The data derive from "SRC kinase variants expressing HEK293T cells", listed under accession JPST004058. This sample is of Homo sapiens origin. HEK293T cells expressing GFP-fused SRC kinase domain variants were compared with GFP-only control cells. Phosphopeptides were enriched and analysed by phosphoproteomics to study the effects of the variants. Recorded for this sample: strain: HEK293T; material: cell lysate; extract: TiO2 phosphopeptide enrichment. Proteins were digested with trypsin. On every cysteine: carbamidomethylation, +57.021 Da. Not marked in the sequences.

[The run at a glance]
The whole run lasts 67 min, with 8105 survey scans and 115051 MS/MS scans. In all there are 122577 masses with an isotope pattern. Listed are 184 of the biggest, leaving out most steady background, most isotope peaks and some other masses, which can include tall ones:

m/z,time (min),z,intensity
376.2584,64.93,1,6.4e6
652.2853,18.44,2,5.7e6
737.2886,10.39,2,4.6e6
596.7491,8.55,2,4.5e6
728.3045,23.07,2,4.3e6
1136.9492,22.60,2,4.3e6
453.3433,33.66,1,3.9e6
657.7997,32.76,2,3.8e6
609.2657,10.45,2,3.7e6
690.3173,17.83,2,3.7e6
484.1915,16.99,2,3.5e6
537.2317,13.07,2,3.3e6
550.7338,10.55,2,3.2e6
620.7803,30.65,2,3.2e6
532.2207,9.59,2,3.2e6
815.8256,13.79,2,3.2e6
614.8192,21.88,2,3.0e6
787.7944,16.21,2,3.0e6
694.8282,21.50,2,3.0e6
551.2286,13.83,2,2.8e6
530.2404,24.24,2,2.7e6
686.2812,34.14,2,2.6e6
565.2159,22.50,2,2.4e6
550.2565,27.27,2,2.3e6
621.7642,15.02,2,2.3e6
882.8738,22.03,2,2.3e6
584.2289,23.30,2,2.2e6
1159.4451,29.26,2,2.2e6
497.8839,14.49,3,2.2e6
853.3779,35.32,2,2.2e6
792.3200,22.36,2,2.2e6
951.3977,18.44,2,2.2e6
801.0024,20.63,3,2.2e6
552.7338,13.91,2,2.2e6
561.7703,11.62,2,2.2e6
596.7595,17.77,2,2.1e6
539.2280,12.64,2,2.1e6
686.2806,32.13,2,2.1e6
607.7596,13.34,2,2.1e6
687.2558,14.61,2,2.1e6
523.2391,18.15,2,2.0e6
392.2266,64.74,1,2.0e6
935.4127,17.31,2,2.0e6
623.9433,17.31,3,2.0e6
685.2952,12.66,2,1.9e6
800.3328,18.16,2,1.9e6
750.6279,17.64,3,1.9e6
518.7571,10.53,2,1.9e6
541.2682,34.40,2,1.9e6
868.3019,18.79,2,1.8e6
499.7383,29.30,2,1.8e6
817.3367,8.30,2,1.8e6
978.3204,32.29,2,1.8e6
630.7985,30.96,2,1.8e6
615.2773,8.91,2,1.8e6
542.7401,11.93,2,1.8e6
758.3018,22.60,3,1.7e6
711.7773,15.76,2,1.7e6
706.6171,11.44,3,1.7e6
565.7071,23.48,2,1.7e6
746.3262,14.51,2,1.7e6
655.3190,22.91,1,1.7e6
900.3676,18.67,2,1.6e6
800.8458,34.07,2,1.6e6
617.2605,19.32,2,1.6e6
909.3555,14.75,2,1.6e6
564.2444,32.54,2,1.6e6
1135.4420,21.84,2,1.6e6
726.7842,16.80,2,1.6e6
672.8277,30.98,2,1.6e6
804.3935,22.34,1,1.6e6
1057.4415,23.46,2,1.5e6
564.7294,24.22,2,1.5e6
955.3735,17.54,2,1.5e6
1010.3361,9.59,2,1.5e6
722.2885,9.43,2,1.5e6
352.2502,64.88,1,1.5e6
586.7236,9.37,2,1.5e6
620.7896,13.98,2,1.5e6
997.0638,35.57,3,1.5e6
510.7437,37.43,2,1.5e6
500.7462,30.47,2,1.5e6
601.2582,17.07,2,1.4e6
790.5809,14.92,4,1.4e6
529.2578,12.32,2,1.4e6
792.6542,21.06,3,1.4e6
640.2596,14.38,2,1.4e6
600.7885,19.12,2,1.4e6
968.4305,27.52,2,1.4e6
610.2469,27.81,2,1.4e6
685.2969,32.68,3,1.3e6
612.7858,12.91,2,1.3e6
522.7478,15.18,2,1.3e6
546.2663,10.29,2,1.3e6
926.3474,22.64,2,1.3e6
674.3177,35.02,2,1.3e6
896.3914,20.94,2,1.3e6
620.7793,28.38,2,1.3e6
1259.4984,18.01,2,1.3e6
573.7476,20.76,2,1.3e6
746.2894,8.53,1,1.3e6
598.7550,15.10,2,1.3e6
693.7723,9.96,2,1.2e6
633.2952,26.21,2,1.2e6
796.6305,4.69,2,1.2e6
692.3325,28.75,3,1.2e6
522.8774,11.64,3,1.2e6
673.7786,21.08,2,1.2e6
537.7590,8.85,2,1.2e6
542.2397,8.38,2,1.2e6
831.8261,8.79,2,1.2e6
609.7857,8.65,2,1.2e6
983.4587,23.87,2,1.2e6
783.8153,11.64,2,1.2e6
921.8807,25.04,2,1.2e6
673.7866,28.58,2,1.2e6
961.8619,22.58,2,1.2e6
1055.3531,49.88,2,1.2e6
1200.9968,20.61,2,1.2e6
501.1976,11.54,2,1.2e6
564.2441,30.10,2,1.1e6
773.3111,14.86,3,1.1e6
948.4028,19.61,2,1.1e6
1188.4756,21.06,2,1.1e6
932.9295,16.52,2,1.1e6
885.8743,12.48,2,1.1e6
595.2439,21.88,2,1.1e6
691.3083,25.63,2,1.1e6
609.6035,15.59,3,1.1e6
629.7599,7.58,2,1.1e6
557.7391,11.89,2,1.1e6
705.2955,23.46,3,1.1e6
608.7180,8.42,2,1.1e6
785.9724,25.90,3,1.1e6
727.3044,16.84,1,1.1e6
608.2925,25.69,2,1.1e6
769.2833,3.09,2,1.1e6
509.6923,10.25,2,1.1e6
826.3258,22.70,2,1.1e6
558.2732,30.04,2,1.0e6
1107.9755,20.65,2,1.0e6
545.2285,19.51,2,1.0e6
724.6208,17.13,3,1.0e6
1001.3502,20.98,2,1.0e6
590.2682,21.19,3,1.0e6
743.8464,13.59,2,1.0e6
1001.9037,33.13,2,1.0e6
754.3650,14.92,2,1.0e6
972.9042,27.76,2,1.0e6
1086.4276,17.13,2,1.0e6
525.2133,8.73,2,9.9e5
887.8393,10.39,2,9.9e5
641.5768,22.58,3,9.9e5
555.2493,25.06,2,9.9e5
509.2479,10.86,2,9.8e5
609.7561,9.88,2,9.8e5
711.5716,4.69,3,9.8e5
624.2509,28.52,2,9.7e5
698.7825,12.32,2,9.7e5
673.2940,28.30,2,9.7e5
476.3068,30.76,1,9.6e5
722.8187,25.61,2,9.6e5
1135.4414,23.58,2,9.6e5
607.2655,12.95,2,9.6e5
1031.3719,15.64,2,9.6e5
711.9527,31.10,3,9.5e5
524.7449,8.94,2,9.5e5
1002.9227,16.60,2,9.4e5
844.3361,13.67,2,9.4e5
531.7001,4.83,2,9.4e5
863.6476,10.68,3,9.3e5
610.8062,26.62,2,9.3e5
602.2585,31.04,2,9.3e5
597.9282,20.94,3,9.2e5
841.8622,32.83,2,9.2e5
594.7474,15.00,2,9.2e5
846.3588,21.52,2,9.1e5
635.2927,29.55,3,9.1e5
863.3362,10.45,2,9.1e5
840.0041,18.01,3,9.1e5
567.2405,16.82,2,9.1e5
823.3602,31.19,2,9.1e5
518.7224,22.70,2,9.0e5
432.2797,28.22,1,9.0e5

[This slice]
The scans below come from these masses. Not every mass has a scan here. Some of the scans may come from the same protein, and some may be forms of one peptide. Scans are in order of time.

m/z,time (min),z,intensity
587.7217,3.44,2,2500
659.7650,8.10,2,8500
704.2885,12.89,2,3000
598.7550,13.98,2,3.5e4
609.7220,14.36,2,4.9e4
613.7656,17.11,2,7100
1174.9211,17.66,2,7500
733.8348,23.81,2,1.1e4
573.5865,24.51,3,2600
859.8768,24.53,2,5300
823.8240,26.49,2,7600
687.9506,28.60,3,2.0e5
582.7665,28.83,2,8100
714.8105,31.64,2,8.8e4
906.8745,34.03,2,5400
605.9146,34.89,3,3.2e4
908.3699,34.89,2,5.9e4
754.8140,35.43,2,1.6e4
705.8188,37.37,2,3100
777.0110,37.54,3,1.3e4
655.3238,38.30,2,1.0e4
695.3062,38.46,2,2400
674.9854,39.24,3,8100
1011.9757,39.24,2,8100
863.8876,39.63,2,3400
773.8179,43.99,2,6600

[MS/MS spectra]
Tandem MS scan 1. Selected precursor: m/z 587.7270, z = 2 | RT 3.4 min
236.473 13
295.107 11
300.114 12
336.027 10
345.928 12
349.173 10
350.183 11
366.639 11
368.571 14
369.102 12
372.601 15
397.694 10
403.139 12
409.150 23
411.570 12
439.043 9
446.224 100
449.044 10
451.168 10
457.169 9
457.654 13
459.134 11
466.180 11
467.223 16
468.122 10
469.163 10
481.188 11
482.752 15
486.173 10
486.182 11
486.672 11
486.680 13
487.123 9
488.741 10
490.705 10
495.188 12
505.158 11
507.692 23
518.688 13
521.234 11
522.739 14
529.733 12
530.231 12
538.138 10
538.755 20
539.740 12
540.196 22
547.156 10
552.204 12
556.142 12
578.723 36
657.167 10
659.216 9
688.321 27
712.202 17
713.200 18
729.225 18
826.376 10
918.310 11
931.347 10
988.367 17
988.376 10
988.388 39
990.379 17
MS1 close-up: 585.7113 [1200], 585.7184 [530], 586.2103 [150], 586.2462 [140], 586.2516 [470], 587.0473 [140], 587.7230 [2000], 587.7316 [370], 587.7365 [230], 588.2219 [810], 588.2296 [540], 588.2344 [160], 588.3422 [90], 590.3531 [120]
Assigned peaks:
349.173 y(3)
446.224 y(4)
457.169 y(7)-18(2+)
466.180 y(7)(2+)
486.182 y(8)-17(2+)
486.680 y(8)-17(2+) M+1
487.123 b(4)
552.204 y(9)(2+)
578.723 prec-18(2+)
688.321 y(6)
712.202 b(6)-17
729.225 b(6)
931.347 y(7)
988.376 y(8)
Interpretation: ADGY(+79.97)NQPDSK
Probability correct: 0.99

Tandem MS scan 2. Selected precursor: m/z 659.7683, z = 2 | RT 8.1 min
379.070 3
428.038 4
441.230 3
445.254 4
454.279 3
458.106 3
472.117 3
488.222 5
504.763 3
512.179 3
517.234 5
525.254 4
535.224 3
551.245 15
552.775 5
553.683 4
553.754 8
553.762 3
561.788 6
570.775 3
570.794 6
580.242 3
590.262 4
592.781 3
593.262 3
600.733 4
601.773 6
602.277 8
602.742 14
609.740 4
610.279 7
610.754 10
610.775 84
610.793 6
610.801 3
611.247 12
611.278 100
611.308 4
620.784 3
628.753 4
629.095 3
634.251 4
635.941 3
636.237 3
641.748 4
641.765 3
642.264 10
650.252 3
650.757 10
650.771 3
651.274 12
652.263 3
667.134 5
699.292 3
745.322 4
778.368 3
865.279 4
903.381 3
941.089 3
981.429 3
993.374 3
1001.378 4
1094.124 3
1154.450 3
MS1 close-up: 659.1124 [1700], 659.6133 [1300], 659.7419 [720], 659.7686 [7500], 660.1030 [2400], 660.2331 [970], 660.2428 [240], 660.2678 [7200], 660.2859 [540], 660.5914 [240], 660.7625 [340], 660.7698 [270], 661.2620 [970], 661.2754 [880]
Assigned peaks:
488.222 b(10)(2+)
551.245 b(12)-98(2+)
553.754 y(11)-98(2+)
602.742 y(11)(2+)
610.775 prec-98(2+)
650.757 prec-18(2+)
865.279 y(7)
993.374 y(8)
Interpretation: GGGPGKS(+79.97)PTRGS(+79.97)T
Probability correct: 0.75
Competing matches: GGGPGKS(+79.97)PT(+79.97)RGST (0.10)

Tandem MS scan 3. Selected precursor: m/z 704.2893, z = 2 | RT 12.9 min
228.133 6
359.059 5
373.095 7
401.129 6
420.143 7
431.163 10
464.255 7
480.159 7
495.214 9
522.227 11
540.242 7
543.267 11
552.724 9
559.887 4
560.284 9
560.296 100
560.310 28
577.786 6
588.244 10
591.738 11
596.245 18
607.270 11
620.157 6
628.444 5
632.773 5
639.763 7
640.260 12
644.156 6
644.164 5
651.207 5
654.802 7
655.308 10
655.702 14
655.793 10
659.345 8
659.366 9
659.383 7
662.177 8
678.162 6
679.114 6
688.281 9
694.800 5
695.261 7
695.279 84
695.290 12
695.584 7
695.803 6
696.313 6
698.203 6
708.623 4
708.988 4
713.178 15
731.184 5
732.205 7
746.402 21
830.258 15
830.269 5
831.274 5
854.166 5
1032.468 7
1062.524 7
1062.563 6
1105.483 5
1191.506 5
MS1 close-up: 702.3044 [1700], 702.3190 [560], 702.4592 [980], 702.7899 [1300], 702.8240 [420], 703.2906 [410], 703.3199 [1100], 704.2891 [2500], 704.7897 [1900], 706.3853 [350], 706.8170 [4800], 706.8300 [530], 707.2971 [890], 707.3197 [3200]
Assigned peaks:
401.129 b(4)-18
495.214 y(7)(2+)
543.267 y(4)-17
552.724 y(8)(2+)
560.296 y(4)
596.245 y(9)(2+)
639.763 y(10)(2+)
644.156 b(5)-18
655.308 prec-98(2+)
659.366 y(5)
662.177 b(5)
695.279 prec-18(2+)
731.184 b(6)-18
746.402 y(6)
830.258 b(7)-18
1191.506 y(9)
Interpretation: ESSDY(+79.97)SVPCKR
Probability correct: 0.99

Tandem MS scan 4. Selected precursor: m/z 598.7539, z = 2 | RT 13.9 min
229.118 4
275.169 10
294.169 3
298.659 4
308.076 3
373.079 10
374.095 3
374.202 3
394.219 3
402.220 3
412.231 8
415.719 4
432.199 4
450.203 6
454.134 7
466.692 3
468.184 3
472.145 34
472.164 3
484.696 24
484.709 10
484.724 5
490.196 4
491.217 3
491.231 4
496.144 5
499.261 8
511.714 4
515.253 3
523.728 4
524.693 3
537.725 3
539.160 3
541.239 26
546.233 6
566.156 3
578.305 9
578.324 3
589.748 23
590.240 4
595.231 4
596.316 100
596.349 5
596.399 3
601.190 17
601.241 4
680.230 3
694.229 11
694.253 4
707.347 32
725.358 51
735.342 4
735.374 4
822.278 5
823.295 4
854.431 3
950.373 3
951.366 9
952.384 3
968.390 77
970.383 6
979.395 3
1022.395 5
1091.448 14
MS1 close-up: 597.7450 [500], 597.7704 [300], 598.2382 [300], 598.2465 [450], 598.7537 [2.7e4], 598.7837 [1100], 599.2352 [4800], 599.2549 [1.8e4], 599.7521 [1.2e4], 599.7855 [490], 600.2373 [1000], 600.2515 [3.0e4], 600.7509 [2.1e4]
Assigned peaks:
229.118 b(2)
275.169 y(3)
298.659 y(6)(2+)
373.079 Y(+79.97)E internal
394.219 y(4)-18
412.231 y(4)
454.134 b(3)-18
472.145 b(3)
484.696 y(8)(2+)
499.261 y(5)
541.239 y(9)(2+)
578.305 y(6)-18
589.748 prec-18(2+)
590.240 prec-17(2+)
596.316 y(6)
601.190 b(4)
680.230 b(5)-18
707.347 y(7)-18
725.358 y(7)
950.373 y(8)-18
951.366 y(8)-17
968.390 y(8)
Interpretation: DLY(+79.97)EPSHGAK
Probability correct: 0.99

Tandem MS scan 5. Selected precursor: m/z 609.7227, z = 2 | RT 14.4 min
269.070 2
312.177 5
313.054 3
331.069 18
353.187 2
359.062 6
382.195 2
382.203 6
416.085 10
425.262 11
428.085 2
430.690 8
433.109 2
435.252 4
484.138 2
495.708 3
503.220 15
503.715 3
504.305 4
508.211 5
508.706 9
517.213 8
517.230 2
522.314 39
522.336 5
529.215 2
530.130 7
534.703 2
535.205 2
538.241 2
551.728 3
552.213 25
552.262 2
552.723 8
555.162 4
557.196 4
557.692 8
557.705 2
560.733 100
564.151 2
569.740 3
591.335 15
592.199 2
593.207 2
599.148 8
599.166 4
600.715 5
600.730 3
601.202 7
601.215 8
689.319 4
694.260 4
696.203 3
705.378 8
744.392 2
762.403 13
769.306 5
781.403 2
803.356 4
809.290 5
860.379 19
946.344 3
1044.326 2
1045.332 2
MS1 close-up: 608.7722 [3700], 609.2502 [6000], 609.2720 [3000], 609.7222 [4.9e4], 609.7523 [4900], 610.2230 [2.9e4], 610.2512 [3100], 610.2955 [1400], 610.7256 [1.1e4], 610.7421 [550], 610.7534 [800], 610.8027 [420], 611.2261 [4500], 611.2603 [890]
Assigned peaks:
312.177 y(2)
331.069 a(2)
353.187 y(6)-98(2+)
359.062 b(2)
416.085 b(3)
425.262 y(3)
430.690 y(7)(2+)
503.220 y(8)-98(2+)
504.305 y(4)-18
522.314 y(4)
530.130 b(4)
552.213 y(8)(2+)
560.733 prec-98(2+)
591.335 y(5)-98
599.148 b(5)-98
600.715 prec-18(2+)
601.202 prec-17(2+)
601.215 prec-18(2+) M+1
689.319 y(5)
696.203 b(6)-98
705.378 y(6)-98
762.403 y(7)-98
803.356 y(6)
809.290 b(7)-98
860.379 y(7)
946.344 b(8)-98
1044.326 b(8)
1045.332 b(8) M+1
Interpretation: DY(+79.97)GNS(+79.97)PLHR
Probability correct: 0.99

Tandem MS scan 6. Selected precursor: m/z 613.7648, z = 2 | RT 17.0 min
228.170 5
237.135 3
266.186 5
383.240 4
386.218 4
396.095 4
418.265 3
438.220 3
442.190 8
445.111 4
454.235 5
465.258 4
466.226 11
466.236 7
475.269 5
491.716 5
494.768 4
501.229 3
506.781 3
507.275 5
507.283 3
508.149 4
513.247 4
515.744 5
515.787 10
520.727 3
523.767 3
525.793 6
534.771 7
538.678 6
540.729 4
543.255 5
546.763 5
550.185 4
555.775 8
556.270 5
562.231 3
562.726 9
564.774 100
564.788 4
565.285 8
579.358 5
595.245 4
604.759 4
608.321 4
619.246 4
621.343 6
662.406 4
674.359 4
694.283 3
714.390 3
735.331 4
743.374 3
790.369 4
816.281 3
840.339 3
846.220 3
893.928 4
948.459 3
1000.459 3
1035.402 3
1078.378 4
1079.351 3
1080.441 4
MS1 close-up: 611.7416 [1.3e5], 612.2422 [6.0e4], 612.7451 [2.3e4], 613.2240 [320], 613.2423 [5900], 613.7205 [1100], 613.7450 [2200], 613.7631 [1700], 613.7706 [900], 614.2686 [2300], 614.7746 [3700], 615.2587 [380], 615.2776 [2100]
Assigned peaks:
228.170 y(2)-18
383.240 y(3)
442.190 b(8)-98(2+)
466.226 y(8)-17(2+)
491.716 b(9)-98(2+)
550.185 b(5)-98
564.774 prec-98(2+)
579.358 y(5)
604.759 prec-18(2+)
662.406 y(6)-98
948.459 y(8)
Interpretation: T(+79.97)PTST(+79.97)PVHVK
Probability correct: 0.80
Competing matches: T(+79.97)PTS(+79.97)TPVHVK (0.10)

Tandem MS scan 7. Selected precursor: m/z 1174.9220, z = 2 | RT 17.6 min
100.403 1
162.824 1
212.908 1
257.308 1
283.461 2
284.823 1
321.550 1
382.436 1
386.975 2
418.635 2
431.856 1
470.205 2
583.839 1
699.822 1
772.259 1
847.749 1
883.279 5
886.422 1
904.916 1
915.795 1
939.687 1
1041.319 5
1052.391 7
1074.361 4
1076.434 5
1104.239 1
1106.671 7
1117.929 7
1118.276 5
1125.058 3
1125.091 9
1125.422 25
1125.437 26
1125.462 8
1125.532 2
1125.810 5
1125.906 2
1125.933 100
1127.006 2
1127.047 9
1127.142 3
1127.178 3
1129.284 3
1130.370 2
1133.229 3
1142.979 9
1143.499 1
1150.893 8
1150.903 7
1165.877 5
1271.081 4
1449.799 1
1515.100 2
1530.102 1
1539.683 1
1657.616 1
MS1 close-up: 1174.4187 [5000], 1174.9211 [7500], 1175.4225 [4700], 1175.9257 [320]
Assigned peaks: -
Interpretation: unidentified

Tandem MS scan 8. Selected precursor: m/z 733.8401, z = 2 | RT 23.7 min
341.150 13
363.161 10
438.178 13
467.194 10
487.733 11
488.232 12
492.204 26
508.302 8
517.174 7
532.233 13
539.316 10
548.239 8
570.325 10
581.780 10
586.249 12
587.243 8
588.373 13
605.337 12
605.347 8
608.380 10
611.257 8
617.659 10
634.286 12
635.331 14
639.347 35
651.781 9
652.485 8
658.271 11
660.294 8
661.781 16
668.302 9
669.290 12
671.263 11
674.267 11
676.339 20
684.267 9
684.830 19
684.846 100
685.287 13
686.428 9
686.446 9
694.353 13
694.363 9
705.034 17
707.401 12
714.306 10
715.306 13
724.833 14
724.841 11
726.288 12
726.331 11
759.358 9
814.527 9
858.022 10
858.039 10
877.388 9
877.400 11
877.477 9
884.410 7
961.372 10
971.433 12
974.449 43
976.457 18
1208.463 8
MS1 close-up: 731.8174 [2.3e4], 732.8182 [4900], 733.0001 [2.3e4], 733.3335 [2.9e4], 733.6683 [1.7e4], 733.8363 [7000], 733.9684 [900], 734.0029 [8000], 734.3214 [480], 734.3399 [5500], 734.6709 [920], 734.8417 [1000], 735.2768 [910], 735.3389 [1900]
Assigned peaks:
363.161 b(3)
487.733 y(8)(2+)
488.232 y(8)(2+) M+1
492.204 b(4)
586.249 y(4)
660.294 y(11)-18(2+)
668.302 b(6)-18
669.290 y(11)(2+)
877.400 y(7)
974.449 y(8)
Interpretation: QAYEPPPPPAY(+79.97)R via the M+1 peak
Probability correct: 0.25

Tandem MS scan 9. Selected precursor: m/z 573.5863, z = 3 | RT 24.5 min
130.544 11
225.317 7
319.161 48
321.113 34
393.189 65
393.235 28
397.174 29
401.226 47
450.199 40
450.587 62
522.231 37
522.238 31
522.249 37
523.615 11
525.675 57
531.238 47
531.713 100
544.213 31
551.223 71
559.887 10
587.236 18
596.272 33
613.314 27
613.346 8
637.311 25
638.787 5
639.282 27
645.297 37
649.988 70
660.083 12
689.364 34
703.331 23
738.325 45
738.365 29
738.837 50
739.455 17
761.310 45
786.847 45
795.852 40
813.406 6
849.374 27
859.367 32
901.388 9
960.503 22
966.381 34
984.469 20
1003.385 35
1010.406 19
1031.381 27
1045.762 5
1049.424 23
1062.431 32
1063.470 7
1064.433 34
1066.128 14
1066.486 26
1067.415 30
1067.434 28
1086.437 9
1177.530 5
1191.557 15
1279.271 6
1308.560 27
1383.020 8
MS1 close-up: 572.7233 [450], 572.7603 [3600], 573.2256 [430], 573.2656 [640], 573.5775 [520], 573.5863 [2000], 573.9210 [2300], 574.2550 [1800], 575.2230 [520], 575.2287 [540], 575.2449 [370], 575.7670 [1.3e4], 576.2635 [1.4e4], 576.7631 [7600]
Assigned peaks:
393.189 y(3)
522.231 y(4)
531.713 y(8)(2+)
645.297 y(10)(2+)
738.325 y(12)(2+)
786.847 y(13)-17(2+)
1062.431 y(8)
1067.415 b(9)-17
1308.560 b(11)-18
Interpretation: ENGEVKPY(+79.97)SIEMSR
Probability correct: 0.90

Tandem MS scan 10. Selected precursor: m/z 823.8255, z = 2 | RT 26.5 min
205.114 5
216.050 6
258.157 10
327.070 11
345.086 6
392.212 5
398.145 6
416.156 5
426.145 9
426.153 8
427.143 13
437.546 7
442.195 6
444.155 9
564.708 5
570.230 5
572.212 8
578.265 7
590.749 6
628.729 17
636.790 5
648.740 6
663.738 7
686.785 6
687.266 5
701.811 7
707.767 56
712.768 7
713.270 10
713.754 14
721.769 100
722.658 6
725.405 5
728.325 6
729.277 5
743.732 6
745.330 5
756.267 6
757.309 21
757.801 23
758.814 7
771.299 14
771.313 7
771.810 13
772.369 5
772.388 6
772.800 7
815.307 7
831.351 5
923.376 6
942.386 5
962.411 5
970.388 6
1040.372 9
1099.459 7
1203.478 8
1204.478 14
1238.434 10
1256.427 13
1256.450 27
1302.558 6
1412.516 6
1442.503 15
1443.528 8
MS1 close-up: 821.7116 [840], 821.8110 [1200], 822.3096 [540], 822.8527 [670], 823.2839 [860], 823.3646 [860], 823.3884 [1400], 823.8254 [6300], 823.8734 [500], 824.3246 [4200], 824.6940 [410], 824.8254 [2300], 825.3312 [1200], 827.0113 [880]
Assigned peaks:
205.114 y(2)
327.070 b(2)-18
345.086 b(2)
416.156 a(3)
426.145 b(3)-18
444.155 b(3)
572.212 b(4)
628.729 b(10)(2+)
712.768 b(11)-18(2+)
713.270 b(11)-18(2+) M+1
721.769 b(11)(2+)
771.299 b(12)(2+)
815.307 prec-17(2+)
831.351 y(7)
942.386 y(8)-18
1040.372 b(8)
1203.478 y(10)
1238.434 b(10)-18
1256.450 b(10)
1302.558 y(11)
1442.503 b(11)
Interpretation: Y(+79.97)TVQDESHSEWVS
Probability correct: 0.99

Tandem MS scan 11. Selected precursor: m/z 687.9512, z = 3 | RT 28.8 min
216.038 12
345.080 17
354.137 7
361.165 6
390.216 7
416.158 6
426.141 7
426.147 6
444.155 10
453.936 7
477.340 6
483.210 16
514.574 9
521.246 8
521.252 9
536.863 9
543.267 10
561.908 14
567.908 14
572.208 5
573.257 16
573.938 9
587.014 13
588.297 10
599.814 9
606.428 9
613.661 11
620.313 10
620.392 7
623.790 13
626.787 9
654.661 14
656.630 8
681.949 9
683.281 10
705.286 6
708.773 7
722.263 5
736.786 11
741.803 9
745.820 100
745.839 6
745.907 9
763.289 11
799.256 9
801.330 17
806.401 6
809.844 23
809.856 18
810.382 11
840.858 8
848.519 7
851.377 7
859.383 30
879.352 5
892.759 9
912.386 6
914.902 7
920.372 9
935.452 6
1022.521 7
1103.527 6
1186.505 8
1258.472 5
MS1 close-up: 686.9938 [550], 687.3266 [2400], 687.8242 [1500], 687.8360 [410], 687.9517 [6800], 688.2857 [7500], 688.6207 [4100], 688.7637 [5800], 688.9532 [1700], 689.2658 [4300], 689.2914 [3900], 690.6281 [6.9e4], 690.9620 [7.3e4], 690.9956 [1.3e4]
Relative to scan 10, this peptide measures about 415.20 Da heavier. Recurring here: that scan's b(2), b(3) and b(4). Shifted by that mass: that scan's y(2) to 620.313 (y(5) here).
Assigned peaks:
216.038 a(1)
345.080 b(2)
416.158 a(3)
426.141 b(3)-18
444.155 b(3)
521.252 y(4)
572.208 b(4)
573.257 y(14)(3+)
620.313 y(5)
623.790 y(10)(2+)
681.949 prec-18(3+)
745.820 y(12)(2+)
799.256 b(6)-17
801.330 y(13)-17(2+)
806.401 y(6)
809.844 y(13)(2+)
859.383 y(14)(2+)
935.452 y(7)
Interpretation: Y(+79.97)TVQDESHSEWVSCVR
Probability correct: 0.99

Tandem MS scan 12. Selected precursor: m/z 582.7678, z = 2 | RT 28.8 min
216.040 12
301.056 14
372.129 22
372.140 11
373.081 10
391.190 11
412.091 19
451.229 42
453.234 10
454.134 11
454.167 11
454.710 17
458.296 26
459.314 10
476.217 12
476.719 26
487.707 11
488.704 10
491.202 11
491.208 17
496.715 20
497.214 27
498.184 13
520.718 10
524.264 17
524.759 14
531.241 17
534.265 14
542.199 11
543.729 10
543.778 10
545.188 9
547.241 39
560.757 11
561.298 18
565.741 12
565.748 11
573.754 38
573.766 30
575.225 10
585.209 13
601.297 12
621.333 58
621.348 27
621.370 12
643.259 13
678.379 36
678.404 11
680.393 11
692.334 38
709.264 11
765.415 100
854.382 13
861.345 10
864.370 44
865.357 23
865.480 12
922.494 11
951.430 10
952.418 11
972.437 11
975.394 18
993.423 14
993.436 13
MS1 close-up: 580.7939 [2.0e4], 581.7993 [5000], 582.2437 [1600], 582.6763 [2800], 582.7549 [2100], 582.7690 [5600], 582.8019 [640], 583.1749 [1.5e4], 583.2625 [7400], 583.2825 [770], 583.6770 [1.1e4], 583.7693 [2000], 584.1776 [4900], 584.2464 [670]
Assigned peaks:
216.040 a(1)
301.056 b(2)
372.129 a(3)
458.296 y(4)
573.766 prec-18(2+)
621.370 y(5)
678.379 y(6)
765.415 y(7)
Interpretation: Y(+79.97)GVSGYPTLK
Probability correct: 0.90

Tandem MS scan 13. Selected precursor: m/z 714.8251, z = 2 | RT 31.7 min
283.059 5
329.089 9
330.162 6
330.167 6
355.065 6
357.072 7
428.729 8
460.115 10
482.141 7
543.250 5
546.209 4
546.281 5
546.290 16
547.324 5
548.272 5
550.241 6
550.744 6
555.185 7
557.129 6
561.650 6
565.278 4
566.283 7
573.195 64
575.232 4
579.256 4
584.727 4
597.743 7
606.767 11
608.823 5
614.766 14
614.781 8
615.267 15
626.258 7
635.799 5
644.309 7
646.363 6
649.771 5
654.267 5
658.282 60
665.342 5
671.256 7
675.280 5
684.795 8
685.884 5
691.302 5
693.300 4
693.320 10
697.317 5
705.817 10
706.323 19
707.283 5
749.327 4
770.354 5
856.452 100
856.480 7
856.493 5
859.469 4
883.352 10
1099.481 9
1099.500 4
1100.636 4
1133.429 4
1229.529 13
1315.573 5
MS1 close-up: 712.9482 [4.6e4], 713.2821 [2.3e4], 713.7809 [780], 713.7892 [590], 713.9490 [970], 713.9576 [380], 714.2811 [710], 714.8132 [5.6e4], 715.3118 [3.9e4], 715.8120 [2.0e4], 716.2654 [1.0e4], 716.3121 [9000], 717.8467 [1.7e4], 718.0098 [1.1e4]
Assigned peaks:
330.167 b(3)
428.729 y(7)(2+)
460.115 SEY(+79.97) internal
546.290 y(4)
550.241 y(8)(2+)
550.744 y(8)(2+) M+1
555.185 b(4)-18
573.195 b(4)
614.766 y(9)(2+)
615.267 y(9)(2+) M+1
649.771 y(10)-17(2+)
658.282 y(10)(2+)
705.817 prec-18(2+)
856.452 y(7)
883.352 b(7)
1099.481 y(8)
Interpretation: LSEY(+79.97)PNVEELR
Probability correct: 0.99

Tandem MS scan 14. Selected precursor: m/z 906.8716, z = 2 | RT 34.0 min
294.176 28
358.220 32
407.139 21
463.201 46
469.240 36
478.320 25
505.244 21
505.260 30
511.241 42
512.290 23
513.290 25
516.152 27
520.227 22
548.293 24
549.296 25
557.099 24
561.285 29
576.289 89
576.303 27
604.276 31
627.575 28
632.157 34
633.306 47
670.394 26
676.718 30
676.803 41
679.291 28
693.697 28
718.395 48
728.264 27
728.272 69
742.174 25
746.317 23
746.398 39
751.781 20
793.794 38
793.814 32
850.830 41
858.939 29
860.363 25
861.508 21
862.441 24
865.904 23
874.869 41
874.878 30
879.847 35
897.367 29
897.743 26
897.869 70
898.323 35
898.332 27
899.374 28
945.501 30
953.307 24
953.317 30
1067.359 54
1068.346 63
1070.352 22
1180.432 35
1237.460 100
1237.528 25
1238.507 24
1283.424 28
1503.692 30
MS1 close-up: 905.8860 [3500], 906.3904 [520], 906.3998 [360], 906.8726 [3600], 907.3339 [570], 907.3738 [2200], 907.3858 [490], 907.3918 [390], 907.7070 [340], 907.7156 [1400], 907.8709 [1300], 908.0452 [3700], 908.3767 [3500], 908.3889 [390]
Assigned peaks:
358.220 b(3)
407.139 MM(+15.99)AG internal
505.244 b(4)
512.290 b(5)-64
548.293 a(5)
576.289 b(5)
633.306 b(6)
728.264 y(12)(2+)
746.398 b(7)
793.794 y(13)(2+)
874.878 prec-64(2+)
897.869 prec-18(2+)
1067.359 y(8)
1180.432 y(9)
1237.460 y(10)
Interpretation: LLMM(+15.99)AGIDDCY(+79.97)TSAR
Probability correct: 0.80
Competing matches: LLMM(+15.99)AGIDDCYTS(+79.97)AR (0.05)

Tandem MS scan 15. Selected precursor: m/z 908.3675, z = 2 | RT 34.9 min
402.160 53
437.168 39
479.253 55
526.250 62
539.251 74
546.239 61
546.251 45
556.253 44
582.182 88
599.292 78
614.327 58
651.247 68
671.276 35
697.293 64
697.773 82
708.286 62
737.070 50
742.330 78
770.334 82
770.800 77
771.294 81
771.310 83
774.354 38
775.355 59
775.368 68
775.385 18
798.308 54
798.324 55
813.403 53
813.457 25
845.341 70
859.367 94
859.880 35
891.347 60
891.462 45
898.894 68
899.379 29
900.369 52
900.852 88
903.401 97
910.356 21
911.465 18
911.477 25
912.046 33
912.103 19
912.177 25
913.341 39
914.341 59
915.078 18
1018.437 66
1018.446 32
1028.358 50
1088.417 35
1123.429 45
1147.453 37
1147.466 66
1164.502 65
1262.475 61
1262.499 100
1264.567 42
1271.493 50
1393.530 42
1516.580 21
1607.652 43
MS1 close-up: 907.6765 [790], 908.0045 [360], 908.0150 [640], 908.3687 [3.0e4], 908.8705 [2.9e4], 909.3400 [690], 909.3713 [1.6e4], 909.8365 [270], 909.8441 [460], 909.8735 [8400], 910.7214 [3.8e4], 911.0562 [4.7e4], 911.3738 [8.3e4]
Assigned peaks:
546.239 y(3)
651.247 b(6)-18
770.800 y(11)(2+)
774.354 y(5)
798.308 b(7)
859.367 prec-98(2+)
899.379 prec-18(2+)
903.401 y(6)
913.341 b(8)
1018.437 y(7)
1147.466 y(8)
1262.499 y(9)
1393.530 y(10)
Interpretation: GAFFMDEDEEVY(+79.97)KR
Probability correct: 0.99

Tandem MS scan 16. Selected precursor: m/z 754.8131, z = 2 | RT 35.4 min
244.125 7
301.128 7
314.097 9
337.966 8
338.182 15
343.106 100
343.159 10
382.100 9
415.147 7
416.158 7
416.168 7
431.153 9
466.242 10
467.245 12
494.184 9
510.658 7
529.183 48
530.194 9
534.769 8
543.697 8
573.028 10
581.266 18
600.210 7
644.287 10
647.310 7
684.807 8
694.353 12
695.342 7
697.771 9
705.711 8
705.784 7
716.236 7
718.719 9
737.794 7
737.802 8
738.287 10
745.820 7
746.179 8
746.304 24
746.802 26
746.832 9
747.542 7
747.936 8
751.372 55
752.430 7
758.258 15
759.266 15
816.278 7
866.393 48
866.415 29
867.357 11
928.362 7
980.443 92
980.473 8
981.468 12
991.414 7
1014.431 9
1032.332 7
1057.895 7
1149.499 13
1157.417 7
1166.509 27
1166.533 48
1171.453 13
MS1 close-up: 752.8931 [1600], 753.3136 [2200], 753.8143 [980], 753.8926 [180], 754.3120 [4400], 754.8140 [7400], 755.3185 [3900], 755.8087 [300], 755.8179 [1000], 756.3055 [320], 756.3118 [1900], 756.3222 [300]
Assigned peaks:
301.128 WN internal
338.182 y(2)
343.106 b(2)
416.158 WND internal
466.242 y(3)
529.183 b(3)
581.266 y(4)
694.353 y(5)
745.820 prec-18(2+)
746.304 prec-17(2+)
746.802 prec-17(2+) M+1
751.372 y(6)
758.258 b(5)
866.393 y(7)
928.362 b(7)
980.443 y(8)
1149.499 y(9)-17
1166.533 y(9)
1171.453 b(9)
Interpretation: VY(+79.97)WNDGLDQYR
Probability correct: 0.99

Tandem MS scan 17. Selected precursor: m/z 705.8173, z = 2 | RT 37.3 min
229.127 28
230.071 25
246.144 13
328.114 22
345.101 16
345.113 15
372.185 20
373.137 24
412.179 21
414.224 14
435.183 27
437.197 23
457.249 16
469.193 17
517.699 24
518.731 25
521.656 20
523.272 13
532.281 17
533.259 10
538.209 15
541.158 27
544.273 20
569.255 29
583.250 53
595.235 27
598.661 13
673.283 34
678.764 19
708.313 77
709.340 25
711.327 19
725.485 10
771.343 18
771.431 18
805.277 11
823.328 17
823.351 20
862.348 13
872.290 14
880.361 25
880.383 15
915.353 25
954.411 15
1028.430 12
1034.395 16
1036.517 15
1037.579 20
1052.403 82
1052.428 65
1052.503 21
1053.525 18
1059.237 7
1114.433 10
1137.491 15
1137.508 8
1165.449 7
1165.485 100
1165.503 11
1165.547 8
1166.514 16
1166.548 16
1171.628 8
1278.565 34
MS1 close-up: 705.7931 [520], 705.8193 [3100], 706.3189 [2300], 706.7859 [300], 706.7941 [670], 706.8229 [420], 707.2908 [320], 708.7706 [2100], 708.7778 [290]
Assigned peaks:
246.144 y(2)
345.101 DGGD internal
412.179 b(6)(2+)
469.193 b(8)(2+)
517.699 b(9)-18(2+)
583.250 b(10)(2+)
595.235 b(4)
708.313 b(5)
823.328 b(6)
862.348 b(7)-18
880.361 b(7)
1034.395 b(9)-18
1052.403 b(9)
1137.491 a(10)
1165.485 b(10)
1278.565 b(11)
Interpretation: HLY(+79.97)TLDGGDIIN
Probability correct: 0.99

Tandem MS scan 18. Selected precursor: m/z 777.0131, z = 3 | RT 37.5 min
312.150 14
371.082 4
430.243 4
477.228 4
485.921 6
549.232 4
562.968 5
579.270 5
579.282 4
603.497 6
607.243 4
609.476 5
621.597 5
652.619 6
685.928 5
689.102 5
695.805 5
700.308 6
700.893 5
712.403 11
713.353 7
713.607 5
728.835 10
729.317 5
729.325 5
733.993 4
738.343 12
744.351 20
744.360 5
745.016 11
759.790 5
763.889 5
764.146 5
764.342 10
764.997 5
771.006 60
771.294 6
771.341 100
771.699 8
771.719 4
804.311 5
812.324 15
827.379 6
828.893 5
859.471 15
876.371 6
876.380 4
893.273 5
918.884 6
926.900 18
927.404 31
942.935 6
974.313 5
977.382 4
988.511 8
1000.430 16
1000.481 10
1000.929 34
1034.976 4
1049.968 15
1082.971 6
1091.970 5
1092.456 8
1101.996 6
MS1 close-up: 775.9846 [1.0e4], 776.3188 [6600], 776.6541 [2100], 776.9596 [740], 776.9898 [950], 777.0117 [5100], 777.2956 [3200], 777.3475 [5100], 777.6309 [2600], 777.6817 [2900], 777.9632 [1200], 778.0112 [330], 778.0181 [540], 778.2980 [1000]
Assigned peaks:
312.150 b(3)-18
430.243 y(7)(2+)
477.228 b(4)
607.243 b(9)(2+)
712.403 y(6)
728.835 y(11)(2+)
744.351 prec-98(3+)
771.006 prec-18(3+)
771.341 prec-17(3+)
812.324 y(12)(2+)
827.379 y(13)-98(2+)
859.471 y(7)
876.380 y(13)(2+)
926.900 y(14)(2+)
927.404 y(14)(2+) M+1
977.382 b(15)-17(2+)
988.511 y(8)
1000.430 y(15)(2+)
1000.929 y(15)(2+) M+1
1049.968 y(16)(2+)
1082.971 b(17)-18(2+)
1091.970 b(17)(2+)
Interpretation: ETVFTKS(+79.97)PY(+79.97)QEFTDHLVK
Probability correct: 0.99

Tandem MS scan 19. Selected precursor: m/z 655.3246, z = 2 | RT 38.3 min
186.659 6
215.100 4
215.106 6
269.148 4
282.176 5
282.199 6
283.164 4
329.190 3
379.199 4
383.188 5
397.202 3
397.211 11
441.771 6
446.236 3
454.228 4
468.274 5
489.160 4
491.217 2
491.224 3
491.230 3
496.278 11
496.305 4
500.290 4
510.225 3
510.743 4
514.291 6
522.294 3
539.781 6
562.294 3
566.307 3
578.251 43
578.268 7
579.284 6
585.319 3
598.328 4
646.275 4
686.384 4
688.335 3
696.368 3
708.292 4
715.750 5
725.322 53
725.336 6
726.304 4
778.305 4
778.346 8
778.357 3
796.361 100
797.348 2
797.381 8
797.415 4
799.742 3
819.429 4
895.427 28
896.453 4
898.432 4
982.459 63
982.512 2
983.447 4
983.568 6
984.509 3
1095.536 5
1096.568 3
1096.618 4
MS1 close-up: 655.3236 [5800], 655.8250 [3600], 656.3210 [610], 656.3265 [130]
Assigned peaks:
215.100 b(2)
397.211 b(4)-18
491.224 y(4)
496.278 b(5)-18
514.291 b(5)
578.251 y(5)
585.319 b(6)
708.292 y(6)-17
725.322 y(6)
778.346 y(7)-18
796.361 y(7)
819.429 b(8)
895.427 y(8)
982.459 y(9)
1095.536 y(10)
Interpretation: DVLSVAFSSDNR
Probability correct: 0.99

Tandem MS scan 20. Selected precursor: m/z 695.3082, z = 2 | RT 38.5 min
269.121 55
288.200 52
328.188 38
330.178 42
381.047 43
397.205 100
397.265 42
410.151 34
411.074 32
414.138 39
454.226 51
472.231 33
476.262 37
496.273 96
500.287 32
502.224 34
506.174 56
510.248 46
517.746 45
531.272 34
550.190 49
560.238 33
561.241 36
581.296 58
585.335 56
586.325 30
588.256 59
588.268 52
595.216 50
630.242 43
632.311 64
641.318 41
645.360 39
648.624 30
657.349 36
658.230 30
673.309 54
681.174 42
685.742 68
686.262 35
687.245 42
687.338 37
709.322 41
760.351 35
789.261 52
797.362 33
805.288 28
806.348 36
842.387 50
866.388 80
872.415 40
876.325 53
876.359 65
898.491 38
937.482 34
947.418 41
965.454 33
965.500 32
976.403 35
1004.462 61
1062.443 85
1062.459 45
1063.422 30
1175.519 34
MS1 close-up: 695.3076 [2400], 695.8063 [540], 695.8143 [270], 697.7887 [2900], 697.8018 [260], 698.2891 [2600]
Compared with scan 19, this peptide measures about 79.97 Da heavier. Moved by the same mass: that scan's y(5) to 658.230, y(6) to 805.288, y(7) to 876.325, y(9) to 1062.443, y(10) to 1175.519.
Assigned peaks:
328.188 b(3)
397.205 b(4)-18
496.273 b(5)-18
560.238 y(5)-98
585.335 b(6)
588.256 y(10)(2+)
658.230 y(5)
805.288 y(6)
876.325 y(7)
1062.443 y(9)
1175.519 y(10)
Interpretation: DVLSVAFS(+79.97)SDNR
Probability correct: 0.55
Competing matches: DVLSVAFSS(+79.97)DNR (0.35)

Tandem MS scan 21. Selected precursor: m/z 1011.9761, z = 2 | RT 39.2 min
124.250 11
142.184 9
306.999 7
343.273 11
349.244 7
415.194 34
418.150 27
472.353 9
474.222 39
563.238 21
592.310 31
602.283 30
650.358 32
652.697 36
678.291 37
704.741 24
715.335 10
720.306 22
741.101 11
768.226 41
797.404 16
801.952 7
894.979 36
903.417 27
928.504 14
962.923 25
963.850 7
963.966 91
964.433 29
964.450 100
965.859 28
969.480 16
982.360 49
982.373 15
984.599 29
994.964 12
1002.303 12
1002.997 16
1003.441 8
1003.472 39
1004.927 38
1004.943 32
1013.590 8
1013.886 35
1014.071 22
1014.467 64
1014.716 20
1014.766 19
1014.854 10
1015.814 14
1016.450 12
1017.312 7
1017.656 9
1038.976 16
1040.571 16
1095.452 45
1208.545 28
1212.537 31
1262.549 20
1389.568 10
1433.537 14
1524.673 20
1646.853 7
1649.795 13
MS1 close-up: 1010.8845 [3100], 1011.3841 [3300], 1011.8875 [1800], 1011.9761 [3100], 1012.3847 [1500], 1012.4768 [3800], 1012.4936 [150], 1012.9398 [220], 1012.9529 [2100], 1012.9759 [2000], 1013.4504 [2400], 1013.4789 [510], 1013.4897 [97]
Assigned peaks:
474.222 y(4)
602.283 y(5)
797.404 b(8)-18
903.417 y(15)-17(2+)
928.504 b(9)
982.373 y(7)
1003.472 prec-17(2+)
1095.452 y(8)
1208.545 y(9)
Interpretation: VTEGLTDVILY(+79.97)HQPDDK
Probability correct: 0.90

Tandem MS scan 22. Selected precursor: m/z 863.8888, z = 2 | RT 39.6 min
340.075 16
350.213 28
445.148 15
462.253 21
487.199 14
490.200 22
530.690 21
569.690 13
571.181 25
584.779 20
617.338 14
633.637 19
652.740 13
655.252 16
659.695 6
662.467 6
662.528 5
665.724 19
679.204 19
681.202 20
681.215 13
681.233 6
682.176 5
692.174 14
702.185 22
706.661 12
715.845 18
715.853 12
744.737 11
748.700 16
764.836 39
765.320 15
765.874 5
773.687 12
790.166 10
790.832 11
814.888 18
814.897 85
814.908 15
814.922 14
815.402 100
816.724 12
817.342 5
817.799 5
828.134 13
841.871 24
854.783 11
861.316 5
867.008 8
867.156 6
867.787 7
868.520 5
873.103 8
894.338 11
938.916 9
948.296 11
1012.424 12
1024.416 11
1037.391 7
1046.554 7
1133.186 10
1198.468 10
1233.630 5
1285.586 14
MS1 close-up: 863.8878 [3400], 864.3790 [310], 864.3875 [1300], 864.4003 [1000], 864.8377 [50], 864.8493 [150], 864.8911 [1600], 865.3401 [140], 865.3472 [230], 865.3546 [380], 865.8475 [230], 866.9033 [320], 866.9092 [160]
Assigned peaks:
462.253 y(4)
681.215 b(6)
715.853 y(12)-98(2+)
764.836 y(12)(2+)
790.832 b(13)(2+)
814.897 prec-98(2+)
815.402 prec-98(2+) M+1
1046.554 y(8)
Interpretation: TPS(+79.97)EADRWLEEVSK
Probability correct: 0.85

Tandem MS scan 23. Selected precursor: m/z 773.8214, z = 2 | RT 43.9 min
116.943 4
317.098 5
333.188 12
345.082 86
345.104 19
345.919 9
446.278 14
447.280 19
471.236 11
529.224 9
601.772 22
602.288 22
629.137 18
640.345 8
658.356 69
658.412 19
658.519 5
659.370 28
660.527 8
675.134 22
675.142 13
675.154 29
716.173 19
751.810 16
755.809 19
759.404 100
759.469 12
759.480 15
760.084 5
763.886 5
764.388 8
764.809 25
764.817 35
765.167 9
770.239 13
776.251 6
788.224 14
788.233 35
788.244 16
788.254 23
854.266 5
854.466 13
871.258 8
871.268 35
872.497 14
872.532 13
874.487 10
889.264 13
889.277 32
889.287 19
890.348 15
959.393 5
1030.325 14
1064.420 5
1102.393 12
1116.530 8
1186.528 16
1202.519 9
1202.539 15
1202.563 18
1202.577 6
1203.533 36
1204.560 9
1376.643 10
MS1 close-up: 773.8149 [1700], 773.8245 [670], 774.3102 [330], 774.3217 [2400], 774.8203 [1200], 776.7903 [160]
Assigned peaks:
333.188 y(2)
345.082 b(2)
446.278 y(3)
601.772 y(9)(2+)
640.345 y(5)-18
658.356 y(5)
675.142 b(4)
759.404 y(6)
764.809 prec-18(2+)
788.233 b(5)
854.466 y(7)-18
871.268 b(6)-18
872.497 y(7)
889.277 b(6)
1202.539 y(9)
Interpretation: TY(+79.97)SY(+79.97)LTPDLWK
Probability correct: 0.99

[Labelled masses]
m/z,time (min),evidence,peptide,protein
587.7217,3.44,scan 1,ADGY(+79.97)NQPDSK,SYNCRIP (or a close relative)
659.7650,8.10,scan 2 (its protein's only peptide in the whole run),GGGPGKS(+79.97)PTRGS(+79.97)T (site uncertain),MZT2B (rests on one peptide)
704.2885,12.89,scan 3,ESSDY(+79.97)SVPCKR,ATM
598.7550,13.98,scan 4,DLY(+79.97)EPSHGAK,PAPSS1
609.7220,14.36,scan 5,DY(+79.97)GNS(+79.97)PLHR,PTBP1
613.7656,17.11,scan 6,T(+79.97)PTST(+79.97)PVHVK (site uncertain),YEATS2
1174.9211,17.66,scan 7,not assigned,-
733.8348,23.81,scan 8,QAYEPPPPPAY(+79.97)R via the M+1 peak (only a guess),"TRIP6, if the peptide is right"
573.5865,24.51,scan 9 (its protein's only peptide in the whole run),ENGEVKPY(+79.97)SIEMSR,COMMD8 (rests on one peptide)
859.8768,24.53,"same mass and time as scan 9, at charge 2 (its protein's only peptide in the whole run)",ENGEVKPY(+79.97)SIEMSR,COMMD8 (rests on one peptide)
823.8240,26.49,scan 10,Y(+79.97)TVQDESHSEWVS,RACK1
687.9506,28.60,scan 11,Y(+79.97)TVQDESHSEWVSCVR,RACK1
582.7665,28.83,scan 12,Y(+79.97)GVSGYPTLK,PDIA3
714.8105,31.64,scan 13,LSEY(+79.97)PNVEELR,ARHGEF12
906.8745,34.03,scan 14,LLMM(+15.99)AGIDDCY(+79.97)TSAR (site uncertain),RPS2
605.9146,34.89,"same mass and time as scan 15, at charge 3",GAFFMDEDEEVY(+79.97)KR,MFAP1
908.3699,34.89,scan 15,GAFFMDEDEEVY(+79.97)KR,MFAP1
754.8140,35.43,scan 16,VY(+79.97)WNDGLDQYR,PAPSS1
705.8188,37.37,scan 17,HLY(+79.97)TLDGGDIIN,RACK1
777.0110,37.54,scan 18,ETVFTKS(+79.97)PY(+79.97)QEFTDHLVK,RPS2
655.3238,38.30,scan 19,DVLSVAFSSDNR,RACK1
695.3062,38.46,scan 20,DVLSVAFS(+79.97)SDNR (site uncertain),RACK1
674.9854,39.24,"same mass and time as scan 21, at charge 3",VTEGLTDVILY(+79.97)HQPDDK,SYNCRIP
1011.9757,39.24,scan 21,VTEGLTDVILY(+79.97)HQPDDK,SYNCRIP
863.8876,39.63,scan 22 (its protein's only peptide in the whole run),TPS(+79.97)EADRWLEEVSK,NUMB (rests on one peptide)
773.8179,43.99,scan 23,TY(+79.97)SY(+79.97)LTPDLWK,RPS2

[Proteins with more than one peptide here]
- Scans 1 and 21: 2 peptides of Heterogeneous nuclear ribonucleoprotein Q (SYNCRIP, O60506). These scans cover residues 266-282 and 567-576 of its 623 residues. 1 of the peptides could also come from a close relative.
- Scans 4 and 16: 2 peptides of Bifunctional 3'-phosphoadenosine 5'-phosphosulfate synthase 1 (PAPSS1, O43252). These scans cover residues 387-397 and 535-544 of its 624 residues.
- Scans 10, 11, 17, 19 and 20: 4 peptides of Small ribosomal subunit protein RACK1 (RACK1, P63244). These scans cover residues 107-118, 140-155 and 226-237 of its 317 residues.
- Scans 14, 18 and 23: 3 peptides of Small ribosomal subunit protein uS5 (RPS2, P15880). These scans cover residues 213-227 and 247-275 of its 293 residues.